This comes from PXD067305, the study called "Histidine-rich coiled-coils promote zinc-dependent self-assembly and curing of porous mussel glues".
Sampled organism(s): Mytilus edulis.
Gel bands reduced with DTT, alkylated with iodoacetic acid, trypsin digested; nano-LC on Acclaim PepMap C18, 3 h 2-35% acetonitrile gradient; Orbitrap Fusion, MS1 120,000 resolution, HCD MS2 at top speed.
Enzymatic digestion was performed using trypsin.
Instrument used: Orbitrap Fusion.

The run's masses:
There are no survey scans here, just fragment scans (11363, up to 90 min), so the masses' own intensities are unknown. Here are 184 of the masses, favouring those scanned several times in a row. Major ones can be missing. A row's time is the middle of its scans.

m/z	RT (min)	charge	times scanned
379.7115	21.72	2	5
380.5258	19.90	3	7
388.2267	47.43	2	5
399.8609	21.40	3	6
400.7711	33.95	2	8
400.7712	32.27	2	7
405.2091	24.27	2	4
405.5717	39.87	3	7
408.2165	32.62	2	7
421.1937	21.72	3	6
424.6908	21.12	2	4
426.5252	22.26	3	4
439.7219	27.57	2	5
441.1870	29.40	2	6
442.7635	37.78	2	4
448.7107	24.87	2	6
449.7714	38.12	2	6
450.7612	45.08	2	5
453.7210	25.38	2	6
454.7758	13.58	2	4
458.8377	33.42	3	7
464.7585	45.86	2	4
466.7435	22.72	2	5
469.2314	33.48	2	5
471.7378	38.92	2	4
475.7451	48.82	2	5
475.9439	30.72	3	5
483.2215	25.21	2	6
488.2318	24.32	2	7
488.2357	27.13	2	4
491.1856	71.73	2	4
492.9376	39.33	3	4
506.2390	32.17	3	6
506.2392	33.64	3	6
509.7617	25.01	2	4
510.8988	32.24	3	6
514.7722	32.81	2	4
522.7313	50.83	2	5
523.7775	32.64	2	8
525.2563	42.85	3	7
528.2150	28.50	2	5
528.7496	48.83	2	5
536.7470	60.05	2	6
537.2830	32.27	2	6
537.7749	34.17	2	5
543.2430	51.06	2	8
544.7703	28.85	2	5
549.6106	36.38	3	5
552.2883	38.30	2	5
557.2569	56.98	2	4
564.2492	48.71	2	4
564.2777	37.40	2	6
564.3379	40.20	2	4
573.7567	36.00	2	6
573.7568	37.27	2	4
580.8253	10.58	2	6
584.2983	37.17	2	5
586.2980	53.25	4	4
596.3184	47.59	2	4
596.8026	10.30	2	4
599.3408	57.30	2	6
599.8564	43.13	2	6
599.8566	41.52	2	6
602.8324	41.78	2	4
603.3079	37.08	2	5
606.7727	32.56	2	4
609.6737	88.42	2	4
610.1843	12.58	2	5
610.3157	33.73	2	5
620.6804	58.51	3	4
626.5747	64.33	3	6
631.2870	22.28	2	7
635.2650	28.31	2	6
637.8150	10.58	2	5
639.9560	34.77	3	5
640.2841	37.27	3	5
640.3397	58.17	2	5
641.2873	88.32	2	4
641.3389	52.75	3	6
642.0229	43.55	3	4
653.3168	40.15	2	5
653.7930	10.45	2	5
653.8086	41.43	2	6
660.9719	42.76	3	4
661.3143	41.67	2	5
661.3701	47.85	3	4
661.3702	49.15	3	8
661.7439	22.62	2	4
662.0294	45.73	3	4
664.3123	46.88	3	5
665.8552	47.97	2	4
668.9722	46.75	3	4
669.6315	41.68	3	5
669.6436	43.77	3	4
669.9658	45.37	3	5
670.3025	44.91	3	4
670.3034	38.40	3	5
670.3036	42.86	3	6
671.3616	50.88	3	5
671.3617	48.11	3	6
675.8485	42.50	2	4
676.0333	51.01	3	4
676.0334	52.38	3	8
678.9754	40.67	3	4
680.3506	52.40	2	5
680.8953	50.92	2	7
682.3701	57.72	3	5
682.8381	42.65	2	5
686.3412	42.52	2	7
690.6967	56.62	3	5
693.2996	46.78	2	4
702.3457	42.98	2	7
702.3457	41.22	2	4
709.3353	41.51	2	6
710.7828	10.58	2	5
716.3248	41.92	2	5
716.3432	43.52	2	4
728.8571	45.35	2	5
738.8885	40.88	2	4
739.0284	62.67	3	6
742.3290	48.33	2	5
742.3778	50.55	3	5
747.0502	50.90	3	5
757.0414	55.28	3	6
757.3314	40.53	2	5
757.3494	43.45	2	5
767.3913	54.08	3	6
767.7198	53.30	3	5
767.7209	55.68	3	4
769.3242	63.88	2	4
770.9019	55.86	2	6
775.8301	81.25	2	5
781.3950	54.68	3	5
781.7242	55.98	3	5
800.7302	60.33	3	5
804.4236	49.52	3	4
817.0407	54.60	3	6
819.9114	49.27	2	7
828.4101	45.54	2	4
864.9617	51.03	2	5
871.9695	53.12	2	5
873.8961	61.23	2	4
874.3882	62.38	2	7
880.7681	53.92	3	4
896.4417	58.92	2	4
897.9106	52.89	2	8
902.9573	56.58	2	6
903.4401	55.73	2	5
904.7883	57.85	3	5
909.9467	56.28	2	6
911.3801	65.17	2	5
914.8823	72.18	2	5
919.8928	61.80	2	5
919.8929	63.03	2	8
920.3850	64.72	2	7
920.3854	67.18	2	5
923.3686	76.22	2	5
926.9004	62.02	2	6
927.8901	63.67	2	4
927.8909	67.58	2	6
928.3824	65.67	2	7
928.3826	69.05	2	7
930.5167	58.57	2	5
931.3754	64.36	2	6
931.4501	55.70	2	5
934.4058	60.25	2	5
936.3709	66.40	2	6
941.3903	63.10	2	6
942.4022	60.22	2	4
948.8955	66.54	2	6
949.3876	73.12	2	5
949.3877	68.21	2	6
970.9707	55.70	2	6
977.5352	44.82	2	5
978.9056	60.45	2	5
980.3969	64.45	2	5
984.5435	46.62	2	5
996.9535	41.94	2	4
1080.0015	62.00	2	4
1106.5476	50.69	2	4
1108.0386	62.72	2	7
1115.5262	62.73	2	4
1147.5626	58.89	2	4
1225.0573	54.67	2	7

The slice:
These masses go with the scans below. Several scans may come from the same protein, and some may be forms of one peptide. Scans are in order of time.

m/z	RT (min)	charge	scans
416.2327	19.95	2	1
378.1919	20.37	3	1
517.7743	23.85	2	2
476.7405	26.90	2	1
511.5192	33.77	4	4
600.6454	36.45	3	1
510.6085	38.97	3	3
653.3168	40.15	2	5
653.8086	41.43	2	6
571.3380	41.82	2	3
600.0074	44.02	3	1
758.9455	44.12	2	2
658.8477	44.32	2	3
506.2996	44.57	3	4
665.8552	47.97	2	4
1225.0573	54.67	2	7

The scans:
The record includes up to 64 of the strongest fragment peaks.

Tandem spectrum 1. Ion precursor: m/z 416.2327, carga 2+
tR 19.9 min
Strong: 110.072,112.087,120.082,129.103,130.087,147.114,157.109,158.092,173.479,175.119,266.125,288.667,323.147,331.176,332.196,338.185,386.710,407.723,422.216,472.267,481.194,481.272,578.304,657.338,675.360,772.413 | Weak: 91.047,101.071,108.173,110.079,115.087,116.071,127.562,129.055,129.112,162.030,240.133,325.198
Annotation: [(175.119, "y1"), (578.304, "y5"), (675.360, "y6"), (338.185, "y6(2+)"), (325.198, "b3"), (472.267, "b4"), (157.109, "y1-H2O"), (158.092, "y1-NH3"), (129.112, "a1"), (407.723, "p-NH3(2+)"), (101.071, "immonium Q"), (112.087, "immonium R-NH3"), (120.082, "immonium F")]
Match: RPAFQGR
Estimated confidence: confident, 98%

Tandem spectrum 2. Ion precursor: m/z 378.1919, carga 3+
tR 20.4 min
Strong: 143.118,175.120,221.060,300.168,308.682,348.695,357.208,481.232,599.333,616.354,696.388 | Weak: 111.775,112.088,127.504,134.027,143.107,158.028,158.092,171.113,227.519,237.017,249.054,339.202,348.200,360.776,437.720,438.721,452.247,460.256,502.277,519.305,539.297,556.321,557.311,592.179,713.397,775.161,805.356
Annotation: [(175.120, "y1"), (519.305, "y4"), (616.354, "y5"), (308.682, "y5(2+)"), (357.208, "y6(2+)"), (437.720, "y7(2+)"), (481.232, "y8(2+)"), (171.113, "b2"), (158.092, "y1-NH3"), (502.277, "y4-NH3"), (599.333, "y5-NH3"), (300.168, "y5-NH3(2+)"), (696.388, "y6-NH3"), (348.200, "y6-H2O(2+)"), (348.695, "y6-NH3(2+)"), (143.118, "a2"), (221.060, "int SC(cm)-CO"), (249.054, "int SC(cm)"), (539.297, "int PPTSR"), (112.088, "immonium R-NH3")]
Match: AVSC(cm)PPTSRR isolated at M+1
Estimated confidence: confident, 99%

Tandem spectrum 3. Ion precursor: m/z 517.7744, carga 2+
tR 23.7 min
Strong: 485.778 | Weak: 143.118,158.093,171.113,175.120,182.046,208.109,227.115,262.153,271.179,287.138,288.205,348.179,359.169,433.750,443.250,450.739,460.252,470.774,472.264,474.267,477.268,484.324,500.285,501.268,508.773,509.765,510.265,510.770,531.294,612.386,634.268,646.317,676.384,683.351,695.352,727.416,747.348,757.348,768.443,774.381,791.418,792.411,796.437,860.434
Annotation: [(175.120, "y1"), (288.205, "y2"), (676.384, "y5"), (791.418, "y6"), (474.267, "y7(2+)"), (359.169, "b3"), (634.268, "b5"), (747.348, "b6"), (860.434, "b7"), (158.093, "y1-NH3"), (271.179, "y2-NH3"), (484.324, "y4-CH4SO"), (531.294, "y4-NH3"), (612.386, "y5-CH4SO"), (727.416, "y6-CH4SO"), (774.381, "y6-NH3"), (227.115, "b2-NH3"), (683.351, "b6-CH4SO"), (796.437, "b7-CH4SO"), (485.778, "p-CH4SO(2+)"), (508.773, "p-H2O(2+)")]
Match: SRDQM(ox)LLR
Estimated confidence: confident, 99%

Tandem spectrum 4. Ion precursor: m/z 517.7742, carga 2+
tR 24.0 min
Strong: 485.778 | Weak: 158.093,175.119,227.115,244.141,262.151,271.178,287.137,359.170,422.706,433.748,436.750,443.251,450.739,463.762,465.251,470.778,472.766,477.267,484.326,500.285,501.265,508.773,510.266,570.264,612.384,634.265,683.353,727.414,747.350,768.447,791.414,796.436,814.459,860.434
The same precursor as scan 3 and at about the same time. Recurring here: that scan's b3, b5, b6, b7, y1 and y6.
Annotation: [(175.119, "y1"), (791.414, "y6"), (244.141, "b2"), (359.170, "b3"), (634.265, "b5"), (747.350, "b6"), (860.434, "b7"), (158.093, "y1-NH3"), (271.178, "y2-NH3"), (484.326, "y4-CH4SO"), (612.384, "y5-CH4SO"), (727.414, "y6-CH4SO"), (465.251, "y7-H2O(2+)"), (227.115, "b2-NH3"), (570.264, "b5-CH4SO"), (683.353, "b6-CH4SO"), (796.436, "b7-CH4SO"), (485.778, "p-CH4SO(2+)"), (508.773, "p-H2O(2+)")]
Match: SRDQM(ox)LLR
Estimated confidence: confident, 99%

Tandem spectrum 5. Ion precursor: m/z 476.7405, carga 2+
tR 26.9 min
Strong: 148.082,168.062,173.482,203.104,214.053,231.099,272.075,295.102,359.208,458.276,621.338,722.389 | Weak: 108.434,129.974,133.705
Annotation: [(359.208, "y3"), (458.276, "y4"), (621.338, "y5"), (722.389, "y6"), (231.099, "b2"), (203.104, "a2")]
Match: TETYVSPR
Estimated confidence: confident, 99%

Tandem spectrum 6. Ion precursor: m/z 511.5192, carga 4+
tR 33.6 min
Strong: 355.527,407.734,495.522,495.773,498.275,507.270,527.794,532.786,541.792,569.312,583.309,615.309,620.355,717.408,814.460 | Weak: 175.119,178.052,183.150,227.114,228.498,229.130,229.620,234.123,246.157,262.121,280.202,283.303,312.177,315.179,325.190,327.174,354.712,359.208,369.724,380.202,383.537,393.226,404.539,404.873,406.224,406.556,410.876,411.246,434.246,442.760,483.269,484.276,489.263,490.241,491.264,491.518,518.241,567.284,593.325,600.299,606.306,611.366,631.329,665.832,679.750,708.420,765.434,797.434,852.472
Annotation: [(175.119, "y1"), (246.157, "y2"), (393.226, "y3"), (507.270, "y4"), (620.355, "y5"), (717.408, "y6"), (359.208, "y6(2+)"), (814.460, "y7"), (407.734, "y7(2+)"), (315.179, "b3"), (483.269, "b5"), (369.724, "b7(2+)"), (434.246, "b8(2+)"), (498.275, "b9(2+)"), (541.792, "b10(2+)"), (615.309, "b11(2+)"), (229.130, "y2-NH3"), (489.263, "y4-H2O"), (490.241, "y4-NH3"), (797.434, "y7-NH3"), (227.114, "b2-NH3"), (532.786, "b10-H2O(2+)"), (606.306, "b11-H2O(2+)"), (495.522, "p-CH4SO(4+)"), (234.123, "int NF-CO"), (262.121, "int NF"), (325.190, "int PIN"), (569.312, "int PPINF"), (495.773, "p-CH4SO(4+) iso1")]
Match: SRAPAVREQSM(ox)PPINFAR
Estimated confidence: confident, 99%

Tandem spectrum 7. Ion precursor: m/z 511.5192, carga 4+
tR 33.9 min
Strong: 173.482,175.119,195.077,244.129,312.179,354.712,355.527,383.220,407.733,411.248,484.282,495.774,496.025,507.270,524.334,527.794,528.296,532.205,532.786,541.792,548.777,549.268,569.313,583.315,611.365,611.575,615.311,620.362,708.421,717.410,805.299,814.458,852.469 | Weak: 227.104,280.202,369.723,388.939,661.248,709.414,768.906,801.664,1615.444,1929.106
The same precursor as scan 6 and at about the same time. Shared peaks include scan 6's b10(2+), b11(2+), y1, y4, y5, y6, y7 and y7(2+).
Annotation: [(175.119, "y1"), (507.270, "y4"), (620.362, "y5"), (717.410, "y6"), (814.458, "y7"), (407.733, "y7(2+)"), (369.723, "b7(2+)"), (541.792, "b10(2+)"), (615.311, "b11(2+)"), (768.906, "b14(2+)"), (532.786, "b10-H2O(2+)"), (569.313, "int PPINF")]
Match: SRAPAVREQSM(ox)PPINFAR
Estimated confidence: probable, 90%

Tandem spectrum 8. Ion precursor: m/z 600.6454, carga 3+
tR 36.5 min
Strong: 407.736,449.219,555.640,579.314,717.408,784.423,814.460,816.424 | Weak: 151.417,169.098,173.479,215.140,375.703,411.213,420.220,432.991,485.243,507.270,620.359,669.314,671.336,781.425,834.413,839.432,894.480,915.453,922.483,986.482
Relative to scan 6, this peptide measures about 243.13 Da lighter. The peaks in common include scan 6's y4, y5, y6, y7 and y7(2+). Moved by the same mass, divided by the ion's charge: scan 6's b10(2+) to 420.220 (b8(2+) here).
Annotation: [(507.270, "y4"), (620.359, "y5"), (717.408, "y6"), (814.460, "y7"), (407.736, "y7(2+)"), (816.424, "y14(2+)"), (169.098, "b2"), (839.432, "b8"), (420.220, "b8(2+)"), (986.482, "b9"), (784.423, "y14-CH4SO(2+)"), (411.213, "b8-H2O(2+)"), (922.483, "b9-CH4SO"), (579.314, "p-CH4SO(3+)")]
Match: APAVREQSM(ox)PPINFAR
Estimated confidence: probable, 90%

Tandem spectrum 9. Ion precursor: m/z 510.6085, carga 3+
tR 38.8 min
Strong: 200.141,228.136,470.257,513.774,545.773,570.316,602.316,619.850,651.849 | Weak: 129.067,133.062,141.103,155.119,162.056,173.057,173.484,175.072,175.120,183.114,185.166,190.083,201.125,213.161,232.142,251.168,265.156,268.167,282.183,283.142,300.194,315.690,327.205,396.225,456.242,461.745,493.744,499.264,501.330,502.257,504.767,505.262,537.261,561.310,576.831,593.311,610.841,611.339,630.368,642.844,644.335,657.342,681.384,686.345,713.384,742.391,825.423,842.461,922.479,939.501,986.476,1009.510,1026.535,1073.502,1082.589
Annotation: [(175.120, "y1"), (232.142, "y2"), (501.330, "y4"), (251.168, "y4(2+)"), (630.368, "y5"), (315.690, "y5(2+)"), (502.257, "y8(2+)"), (545.773, "y9(2+)"), (602.316, "y10(2+)"), (651.849, "y11(2+)"), (228.136, "b2"), (327.205, "b3"), (742.391, "y6-NH3"), (939.501, "y8-CH4SO"), (986.476, "y8-NH3"), (470.257, "y8-CH4SO(2+)"), (493.744, "y8-NH3(2+)"), (1026.535, "y9-CH4SO"), (1073.502, "y9-NH3"), (513.774, "y9-CH4SO(2+)"), (537.261, "y9-NH3(2+)"), (570.316, "y10-CH4SO(2+)"), (593.311, "y10-H2O(2+)"), (619.850, "y11-CH4SO(2+)"), (642.844, "y11-H2O(2+)"), (200.141, "a2"), (183.114, "int IS-H2O"), (185.166, "int IV-CO"), (201.125, "int IS"), (213.161, "int IV"), (282.183, "int VIS-H2O"), (300.194, "int VIS")]
Match: NIVISPM(ox)EELRGR
Estimated confidence: confident, 99%

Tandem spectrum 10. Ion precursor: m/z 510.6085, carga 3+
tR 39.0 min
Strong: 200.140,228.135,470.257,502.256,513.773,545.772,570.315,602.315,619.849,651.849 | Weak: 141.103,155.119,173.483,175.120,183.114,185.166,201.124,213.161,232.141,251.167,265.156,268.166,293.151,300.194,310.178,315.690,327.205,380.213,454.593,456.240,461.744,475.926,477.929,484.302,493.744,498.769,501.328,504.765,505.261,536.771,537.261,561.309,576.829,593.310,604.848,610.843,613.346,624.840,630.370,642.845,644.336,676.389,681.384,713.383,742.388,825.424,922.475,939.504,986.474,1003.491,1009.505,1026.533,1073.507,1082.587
Same precursor as scan 9 and at about the same time. The peaks in common include scan 9's y4, y4(2+), y5, y5(2+), y8(2+), y9(2+), y10(2+) and y11(2+).
Annotation: [(175.120, "y1"), (232.141, "y2"), (501.328, "y4"), (251.167, "y4(2+)"), (630.370, "y5"), (315.690, "y5(2+)"), (380.213, "y6(2+)"), (502.256, "y8(2+)"), (545.772, "y9(2+)"), (602.315, "y10(2+)"), (651.849, "y11(2+)"), (228.135, "b2"), (327.205, "b3"), (484.302, "y4-NH3"), (613.346, "y5-NH3"), (742.388, "y6-NH3"), (939.504, "y8-CH4SO"), (986.474, "y8-NH3"), (470.257, "y8-CH4SO(2+)"), (493.744, "y8-NH3(2+)"), (1026.533, "y9-CH4SO"), (1073.507, "y9-NH3"), (513.773, "y9-CH4SO(2+)"), (536.771, "y9-H2O(2+)"), (537.261, "y9-NH3(2+)"), (570.315, "y10-CH4SO(2+)"), (593.310, "y10-H2O(2+)"), (619.849, "y11-CH4SO(2+)"), (642.845, "y11-H2O(2+)"), (310.178, "b3-NH3"), (200.140, "a2"), (183.114, "int IS-H2O"), (185.166, "int IV-CO"), (201.124, "int IS"), (213.161, "int IV"), (300.194, "int VIS")]
Match: NIVISPM(ox)EELRGR
Estimated confidence: confident, 99%

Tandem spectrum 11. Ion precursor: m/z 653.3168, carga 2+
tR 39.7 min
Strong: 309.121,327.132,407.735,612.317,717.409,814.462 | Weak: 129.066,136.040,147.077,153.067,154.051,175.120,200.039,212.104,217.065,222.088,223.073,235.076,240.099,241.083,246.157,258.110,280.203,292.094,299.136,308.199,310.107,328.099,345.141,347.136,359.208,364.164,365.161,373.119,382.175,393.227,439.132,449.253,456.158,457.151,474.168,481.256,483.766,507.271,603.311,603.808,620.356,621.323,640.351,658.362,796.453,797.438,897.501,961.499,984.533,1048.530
Against scan 8, the neutral mass is about 494.30 Da lighter. Shared peaks include that scan's y4, y5, y6, y7 and y7(2+). Moved by the same mass: scan 8's b8 to 345.141 (b3 here).
Annotation: [(175.120, "y1"), (246.157, "y2"), (393.227, "y3"), (507.271, "y4"), (620.356, "y5"), (717.409, "y6"), (359.208, "y6(2+)"), (814.462, "y7"), (407.735, "y7(2+)"), (961.499, "y8"), (481.256, "y8(2+)"), (1048.530, "y9"), (258.110, "b2"), (345.141, "b3"), (797.438, "y7-NH3"), (897.501, "y8-CH4SO"), (449.253, "y8-CH4SO(2+)"), (984.533, "y9-CH4SO"), (240.099, "b2-H2O"), (241.083, "b2-NH3"), (327.132, "b3-H2O"), (474.168, "b4-H2O"), (621.323, "p-CH4SO(2+)"), (217.065, "int SM(ox)-H2O"), (235.076, "int SM(ox)"), (308.199, "int PPI"), (640.351, "int PPINFA")]
Match: EQSM(ox)PPINFAR
Estimated confidence: confident, 99%

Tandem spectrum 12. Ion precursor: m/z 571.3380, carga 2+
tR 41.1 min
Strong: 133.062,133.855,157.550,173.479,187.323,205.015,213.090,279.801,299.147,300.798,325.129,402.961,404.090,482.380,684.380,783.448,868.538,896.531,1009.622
Annotation: [(133.062, "y1"), (684.380, "b6"), (783.448, "b7"), (896.531, "b8"), (1009.622, "b9"), (868.538, "a8")]
Match: RSNQVVVILN
Estimated confidence: probable, 85%

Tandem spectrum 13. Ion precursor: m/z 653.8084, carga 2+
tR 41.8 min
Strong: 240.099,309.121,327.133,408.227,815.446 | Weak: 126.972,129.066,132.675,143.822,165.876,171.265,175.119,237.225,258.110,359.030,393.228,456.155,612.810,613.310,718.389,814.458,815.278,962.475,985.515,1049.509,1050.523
Relative to scan 11, the neutral mass is about 0.98 Da heavier. The peaks in common include that scan's b2, y1 and y3. Shifted by that mass, divided by the ion's charge: scan 11's y6 to 718.389, y7 to 815.446, y7(2+) to 408.227, y8 to 962.475, y9 to 1049.509.
Annotation: [(175.119, "y1"), (393.228, "y3"), (718.389, "y6"), (815.446, "y7"), (408.227, "y7(2+)"), (962.475, "y8"), (1049.509, "y9"), (258.110, "b2"), (985.515, "y9-CH4SO"), (240.099, "b2-H2O"), (327.133, "b3-H2O")]
Match: EQSM(ox)PPIN(deam)FAR
Estimated confidence: probable, 95%

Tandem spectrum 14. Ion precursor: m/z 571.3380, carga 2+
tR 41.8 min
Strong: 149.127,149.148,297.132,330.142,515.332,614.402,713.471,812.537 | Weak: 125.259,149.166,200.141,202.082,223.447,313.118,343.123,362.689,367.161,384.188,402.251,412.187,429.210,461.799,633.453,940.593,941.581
Annotation: [(402.251, "y3"), (515.332, "y4"), (614.402, "y5"), (713.471, "y6"), (812.537, "y7"), (940.593, "y8"), (202.082, "b2"), (330.142, "b3"), (429.210, "b4"), (313.118, "b3-NH3"), (412.187, "b4-NH3")]
Match: SNQVVVILNR
Estimated confidence: confident, 99%

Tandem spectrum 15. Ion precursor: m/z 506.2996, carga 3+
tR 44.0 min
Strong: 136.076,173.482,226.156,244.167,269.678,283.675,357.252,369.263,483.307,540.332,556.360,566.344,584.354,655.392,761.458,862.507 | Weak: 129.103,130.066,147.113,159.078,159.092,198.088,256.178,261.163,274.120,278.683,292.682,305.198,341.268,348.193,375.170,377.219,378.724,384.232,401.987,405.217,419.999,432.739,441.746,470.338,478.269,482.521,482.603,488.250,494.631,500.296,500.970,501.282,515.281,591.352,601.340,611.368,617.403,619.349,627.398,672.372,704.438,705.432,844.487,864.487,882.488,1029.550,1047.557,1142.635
Annotation: [(147.113, "y1"), (244.167, "y2"), (357.252, "y3"), (470.338, "y4"), (617.403, "y5"), (704.438, "y6"), (761.458, "y7"), (862.507, "y8"), (256.178, "b2"), (369.263, "b3"), (483.307, "b4"), (584.354, "b5"), (292.682, "b5(2+)"), (655.392, "b6"), (378.724, "b7(2+)"), (1047.557, "b10"), (129.103, "y1-H2O"), (226.156, "y2-H2O"), (566.344, "b5-H2O"), (283.675, "b5-H2O(2+)"), (882.488, "b9-H2O"), (441.746, "b9-H2O(2+)"), (1029.550, "b10-H2O"), (515.281, "b10-H2O(2+)"), (1142.635, "b11-H2O"), (341.268, "a3"), (556.360, "a5"), (627.398, "a6"), (500.296, "p-H2O(3+)"), (159.078, "int TG"), (261.163, "int FL"), (348.193, "int SFL"), (405.217, "int GSFL")]
Match: RVINTATGSFLLPK
Estimated confidence: confident, 99%

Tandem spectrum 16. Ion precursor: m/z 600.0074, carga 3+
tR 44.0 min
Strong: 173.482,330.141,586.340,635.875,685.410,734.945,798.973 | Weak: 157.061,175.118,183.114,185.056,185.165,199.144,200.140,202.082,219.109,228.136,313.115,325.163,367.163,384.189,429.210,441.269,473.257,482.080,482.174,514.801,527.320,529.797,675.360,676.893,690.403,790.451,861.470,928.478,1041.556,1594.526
Relative to scan 14, this peptide measures about 656.34 Da heavier. Recurring here: that scan's b2, b3 and b4.
Annotation: [(175.118, "y1"), (675.360, "y6"), (473.257, "y8(2+)"), (529.797, "y9(2+)"), (586.340, "y10(2+)"), (635.875, "y11(2+)"), (685.410, "y12(2+)"), (734.945, "y13(2+)"), (798.973, "y14(2+)"), (202.082, "b2"), (330.141, "b3"), (429.210, "b4"), (928.478, "y8-NH3"), (1041.556, "y9-NH3"), (676.893, "y12-NH3(2+)"), (790.451, "y14-NH3(2+)"), (185.056, "b2-NH3"), (313.115, "b3-NH3"), (199.144, "int VV"), (200.140, "int QV-CO"), (228.136, "int QV")]
Match: SNQVVVILNRPAFQGR
Estimated confidence: confident, 99%

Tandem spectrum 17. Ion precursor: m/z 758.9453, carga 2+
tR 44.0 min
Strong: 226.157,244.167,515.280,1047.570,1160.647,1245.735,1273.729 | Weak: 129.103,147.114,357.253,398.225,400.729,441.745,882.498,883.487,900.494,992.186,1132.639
Same neutral mass as scan 15, at another charge and at about the same time. Recurring here: that scan's b10, y1, y2 and y3.
Annotation: [(147.114, "y1"), (244.167, "y2"), (357.253, "y3"), (900.494, "b9"), (1047.570, "b10"), (1160.647, "b11"), (1273.729, "b12"), (129.103, "y1-H2O"), (226.157, "y2-H2O"), (398.225, "b8-H2O(2+)"), (441.745, "b9-H2O(2+)"), (515.280, "b10-H2O(2+)"), (1245.735, "a12")]
Match: RVINTATGSFLLPK
Estimated confidence: probable, 90%

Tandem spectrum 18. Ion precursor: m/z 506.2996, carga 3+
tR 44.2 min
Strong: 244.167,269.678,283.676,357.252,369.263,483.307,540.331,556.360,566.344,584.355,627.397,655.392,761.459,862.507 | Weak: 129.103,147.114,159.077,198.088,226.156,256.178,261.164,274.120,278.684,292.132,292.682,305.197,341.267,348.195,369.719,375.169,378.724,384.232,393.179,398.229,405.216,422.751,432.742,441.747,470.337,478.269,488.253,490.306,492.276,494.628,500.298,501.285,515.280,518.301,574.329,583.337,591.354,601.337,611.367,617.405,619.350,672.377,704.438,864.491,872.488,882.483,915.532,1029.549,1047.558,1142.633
Same precursor as scan 15 and at about the same time. The peaks in common include scan 15's y1, y2, y3, y4, y5, y6, y7 and y8.
Annotation: [(147.114, "y1"), (244.167, "y2"), (357.252, "y3"), (470.337, "y4"), (617.405, "y5"), (704.438, "y6"), (761.459, "y7"), (862.507, "y8"), (256.178, "b2"), (369.263, "b3"), (483.307, "b4"), (584.355, "b5"), (292.682, "b5(2+)"), (655.392, "b6"), (378.724, "b7(2+)"), (1047.558, "b10"), (129.103, "y1-H2O"), (226.156, "y2-H2O"), (422.751, "y8-H2O(2+)"), (915.532, "y9-H2O"), (566.344, "b5-H2O"), (283.676, "b5-H2O(2+)"), (369.719, "b7-H2O(2+)"), (398.229, "b8-H2O(2+)"), (882.483, "b9-H2O"), (441.747, "b9-H2O(2+)"), (1029.549, "b10-H2O"), (515.280, "b10-H2O(2+)"), (1142.633, "b11-H2O"), (341.267, "a3"), (556.360, "a5"), (627.397, "a6"), (500.298, "p-H2O(3+)"), (159.077, "int TG"), (261.164, "int FL"), (274.120, "int GSF-H2O"), (292.132, "int GSF"), (348.195, "int SFL"), (393.179, "int TGSF"), (405.216, "int GSFL")]
Match: RVINTATGSFLLPK
Estimated confidence: confident, 99%

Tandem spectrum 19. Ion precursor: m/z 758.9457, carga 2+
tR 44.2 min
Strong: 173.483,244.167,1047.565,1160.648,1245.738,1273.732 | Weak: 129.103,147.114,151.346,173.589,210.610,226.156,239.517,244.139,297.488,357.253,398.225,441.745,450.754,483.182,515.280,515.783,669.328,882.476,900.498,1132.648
The same neutral mass as scan 15, at another charge and at about the same time. Shared peaks include scan 15's b10, y1, y2 and y3.
Annotation: [(147.114, "y1"), (244.167, "y2"), (357.253, "y3"), (900.498, "b9"), (450.754, "b9(2+)"), (1047.565, "b10"), (1160.648, "b11"), (1273.732, "b12"), (129.103, "y1-H2O"), (226.156, "y2-H2O"), (398.225, "b8-H2O(2+)"), (882.476, "b9-H2O"), (441.745, "b9-H2O(2+)"), (515.280, "b10-H2O(2+)"), (1132.648, "a11"), (1245.738, "a12"), (515.783, "b10-H2O(2+) iso1")]
Match: RVINTATGSFLLPK
Estimated confidence: probable, 90%

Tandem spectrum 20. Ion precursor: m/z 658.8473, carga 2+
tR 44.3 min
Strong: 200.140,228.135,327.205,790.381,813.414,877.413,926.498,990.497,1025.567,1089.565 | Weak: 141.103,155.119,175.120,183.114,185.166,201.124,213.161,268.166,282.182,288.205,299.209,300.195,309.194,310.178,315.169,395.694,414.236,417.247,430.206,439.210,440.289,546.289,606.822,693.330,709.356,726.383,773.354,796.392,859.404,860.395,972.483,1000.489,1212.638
Compared with scan 9, the neutral mass is about 213.12 Da lighter. Recurring here: scan 9's b2, b3 and y1. Moved by the same mass, divided by the ion's charge: that scan's y4 to 288.205 (y2 here), y5 to 417.247 (y3 here), y8(2+) to 395.694 (y6(2+) here), y9(2+) to 439.210 (y7(2+) here).
Annotation: [(175.120, "y1"), (288.205, "y2"), (417.247, "y3"), (546.289, "y4"), (693.330, "y5"), (790.381, "y6"), (395.694, "y6(2+)"), (877.413, "y7"), (439.210, "y7(2+)"), (990.497, "y8"), (1089.565, "y9"), (228.135, "b2"), (327.205, "b3"), (440.289, "b4"), (726.383, "y6-CH4SO"), (773.354, "y6-NH3"), (813.414, "y7-CH4SO"), (859.404, "y7-H2O"), (860.395, "y7-NH3"), (430.206, "y7-H2O(2+)"), (926.498, "y8-CH4SO"), (972.483, "y8-H2O"), (1025.567, "y9-CH4SO"), (309.194, "b3-H2O"), (310.178, "b3-NH3"), (200.140, "a2"), (299.209, "a3"), (183.114, "int IS-H2O"), (185.166, "int IV-CO"), (201.124, "int IS"), (213.161, "int IV"), (282.182, "int VIS-H2O"), (300.195, "int VIS")]
Match: NIVISPM(ox)EELR
Estimated confidence: confident, 99%

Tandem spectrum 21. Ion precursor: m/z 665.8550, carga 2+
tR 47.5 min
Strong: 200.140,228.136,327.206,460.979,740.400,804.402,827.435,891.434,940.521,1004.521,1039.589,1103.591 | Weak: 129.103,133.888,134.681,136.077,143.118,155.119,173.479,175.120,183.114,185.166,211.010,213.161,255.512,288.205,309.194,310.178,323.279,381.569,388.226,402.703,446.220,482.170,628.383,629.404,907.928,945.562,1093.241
Annotation: [(175.120, "y1"), (288.205, "y2"), (804.402, "y6"), (402.703, "y6(2+)"), (891.434, "y7"), (446.220, "y7(2+)"), (1004.521, "y8"), (1103.591, "y9"), (228.136, "b2"), (327.206, "b3"), (740.400, "y6-CH4SO"), (827.435, "y7-CH4SO"), (940.521, "y8-CH4SO"), (1039.589, "y9-CH4SO"), (309.194, "b3-H2O"), (310.178, "b3-NH3"), (200.140, "a2"), (185.166, "int IV-CO"), (213.161, "int IV")]
Match: NIVISPM(ox)E(me)ELR
Estimated confidence: possible, 45%
Alternative assignments: NIVISPM(ox)EE(me)LR (possible, 45%)
The site of the modification is ambiguous.

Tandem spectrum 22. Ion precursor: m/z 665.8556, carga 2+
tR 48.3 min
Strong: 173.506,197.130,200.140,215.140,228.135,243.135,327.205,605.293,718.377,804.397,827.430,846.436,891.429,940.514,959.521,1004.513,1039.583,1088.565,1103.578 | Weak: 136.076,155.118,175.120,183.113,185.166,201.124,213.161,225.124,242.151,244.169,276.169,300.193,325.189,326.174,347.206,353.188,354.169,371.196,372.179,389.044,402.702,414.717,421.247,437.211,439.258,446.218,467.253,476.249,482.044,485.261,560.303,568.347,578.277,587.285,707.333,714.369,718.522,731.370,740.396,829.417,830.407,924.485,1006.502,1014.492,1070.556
Annotation: [(175.120, "y1"), (560.303, "y4"), (804.397, "y6"), (402.702, "y6(2+)"), (891.429, "y7"), (446.218, "y7(2+)"), (1004.513, "y8"), (1103.578, "y9"), (228.135, "b2"), (327.205, "b3"), (740.396, "y6-CH4SO"), (827.430, "y7-CH4SO"), (437.211, "y7-H2O(2+)"), (940.514, "y8-CH4SO"), (1039.583, "y9-CH4SO"), (200.140, "a2"), (183.113, "int IS-H2O"), (185.166, "int IV-CO"), (201.124, "int IS"), (213.161, "int IV"), (215.140, "int EL-CO"), (225.124, "int EL-H2O"), (243.135, "int EL"), (300.193, "int VIS")]
Match: NIVISPM(ox)E(me)ELR
Estimated confidence: possible, 45%
Alternative assignments: NIVISPM(ox)EE(me)LR (possible, 45%)
The site of the modification is ambiguous.

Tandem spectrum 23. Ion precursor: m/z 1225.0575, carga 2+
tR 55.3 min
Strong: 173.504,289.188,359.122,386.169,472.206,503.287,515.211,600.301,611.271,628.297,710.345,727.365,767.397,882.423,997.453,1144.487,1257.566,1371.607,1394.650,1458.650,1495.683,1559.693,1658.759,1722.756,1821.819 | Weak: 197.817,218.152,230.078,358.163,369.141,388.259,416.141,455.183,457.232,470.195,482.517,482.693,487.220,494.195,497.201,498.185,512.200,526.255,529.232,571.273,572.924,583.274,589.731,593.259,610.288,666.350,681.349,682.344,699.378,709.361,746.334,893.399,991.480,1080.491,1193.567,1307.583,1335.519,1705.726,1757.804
Annotation: [(218.152, "y2"), (289.188, "y3"), (388.259, "y4"), (503.287, "y5"), (666.350, "y6"), (767.397, "y7"), (882.423, "y8"), (997.453, "y9"), (1144.487, "y10"), (1257.566, "y11"), (1371.607, "y12"), (1458.650, "y13"), (1559.693, "y14"), (1722.756, "y15"), (1821.819, "y16"), (386.169, "b4"), (515.211, "b5"), (628.297, "b6"), (727.365, "b7"), (991.480, "b9"), (1080.491, "y10-CH4SO"), (1193.567, "y11-CH4SO"), (1394.650, "y13-CH4SO"), (1658.759, "y15-CH4SO"), (1705.726, "y15-NH3"), (369.141, "b4-NH3"), (497.201, "b5-H2O"), (498.185, "b5-NH3"), (610.288, "b6-H2O"), (611.271, "b6-NH3"), (709.361, "b7-H2O"), (710.345, "b7-NH3"), (487.220, "a5"), (600.301, "a6"), (230.078, "int ND"), (358.163, "int DEL"), (359.122, "int NDE"), (457.232, "int DELV"), (472.206, "int NDEL")]
Match: GVNDELVYTSNLM(ox)DDTYDVAAK
Estimated confidence: confident, 99%

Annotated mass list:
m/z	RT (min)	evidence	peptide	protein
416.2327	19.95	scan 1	RPAFQGR	Uncharacterized protein (A0A8S3QCA1)
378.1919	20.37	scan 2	AVSC(cm)PPTSRR isolated at M+1	Uncharacterized protein (A0A8S3QCA1)
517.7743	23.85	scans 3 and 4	SRDQM(ox)LLR	Uncharacterized protein (A0A8S3QCA1)
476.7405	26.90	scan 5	TETYVSPR	Uncharacterized protein (A0A8S3QCA1)
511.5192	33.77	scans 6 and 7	SRAPAVREQSM(ox)PPINFAR	Uncharacterized protein (A0A8S3QCA1)
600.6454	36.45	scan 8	APAVREQSM(ox)PPINFAR	Uncharacterized protein (A0A8S3QCA1)
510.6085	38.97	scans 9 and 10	NIVISPM(ox)EELRGR	Uncharacterized protein (A0A8S3QCA1)
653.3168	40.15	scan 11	EQSM(ox)PPINFAR	Uncharacterized protein (A0A8S3QCA1)
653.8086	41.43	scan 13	EQSM(ox)PPIN(deam)FAR	Uncharacterized protein (A0A8S3QCA1)
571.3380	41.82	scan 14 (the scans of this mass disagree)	SNQVVVILNR	Uncharacterized protein (A0A8S3QCA1)
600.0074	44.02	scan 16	SNQVVVILNRPAFQGR	Uncharacterized protein (A0A8S3QCA1)
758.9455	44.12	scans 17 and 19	RVINTATGSFLLPK	Uncharacterized protein (A0A8S3QCA1)
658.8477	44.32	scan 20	NIVISPM(ox)EELR	Uncharacterized protein (A0A8S3QCA1)
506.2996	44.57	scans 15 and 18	RVINTATGSFLLPK	Uncharacterized protein (A0A8S3QCA1)
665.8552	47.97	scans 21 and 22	NIVISPM(ox)E(me)ELR (site uncertain)	Uncharacterized protein (A0A8S3QCA1)
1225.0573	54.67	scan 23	GVNDELVYTSNLM(ox)DDTYDVAAK	Uncharacterized protein (A0A8S3QCA1)

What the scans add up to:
- Scans 1, 2, 3, 4, 5, 6, 7, 8, 9, 10, 11, 12, 13, 14, 15, 16, 17, 18, 19, 20, 21, 22 and 23: 14 peptides of Uncharacterized protein (MEDL_7520, A0A8S3QCA1). These scans cover residues 92-113, 116-123, 644-651, 675-700, 708-738 and 743-756 of its 1031 residues.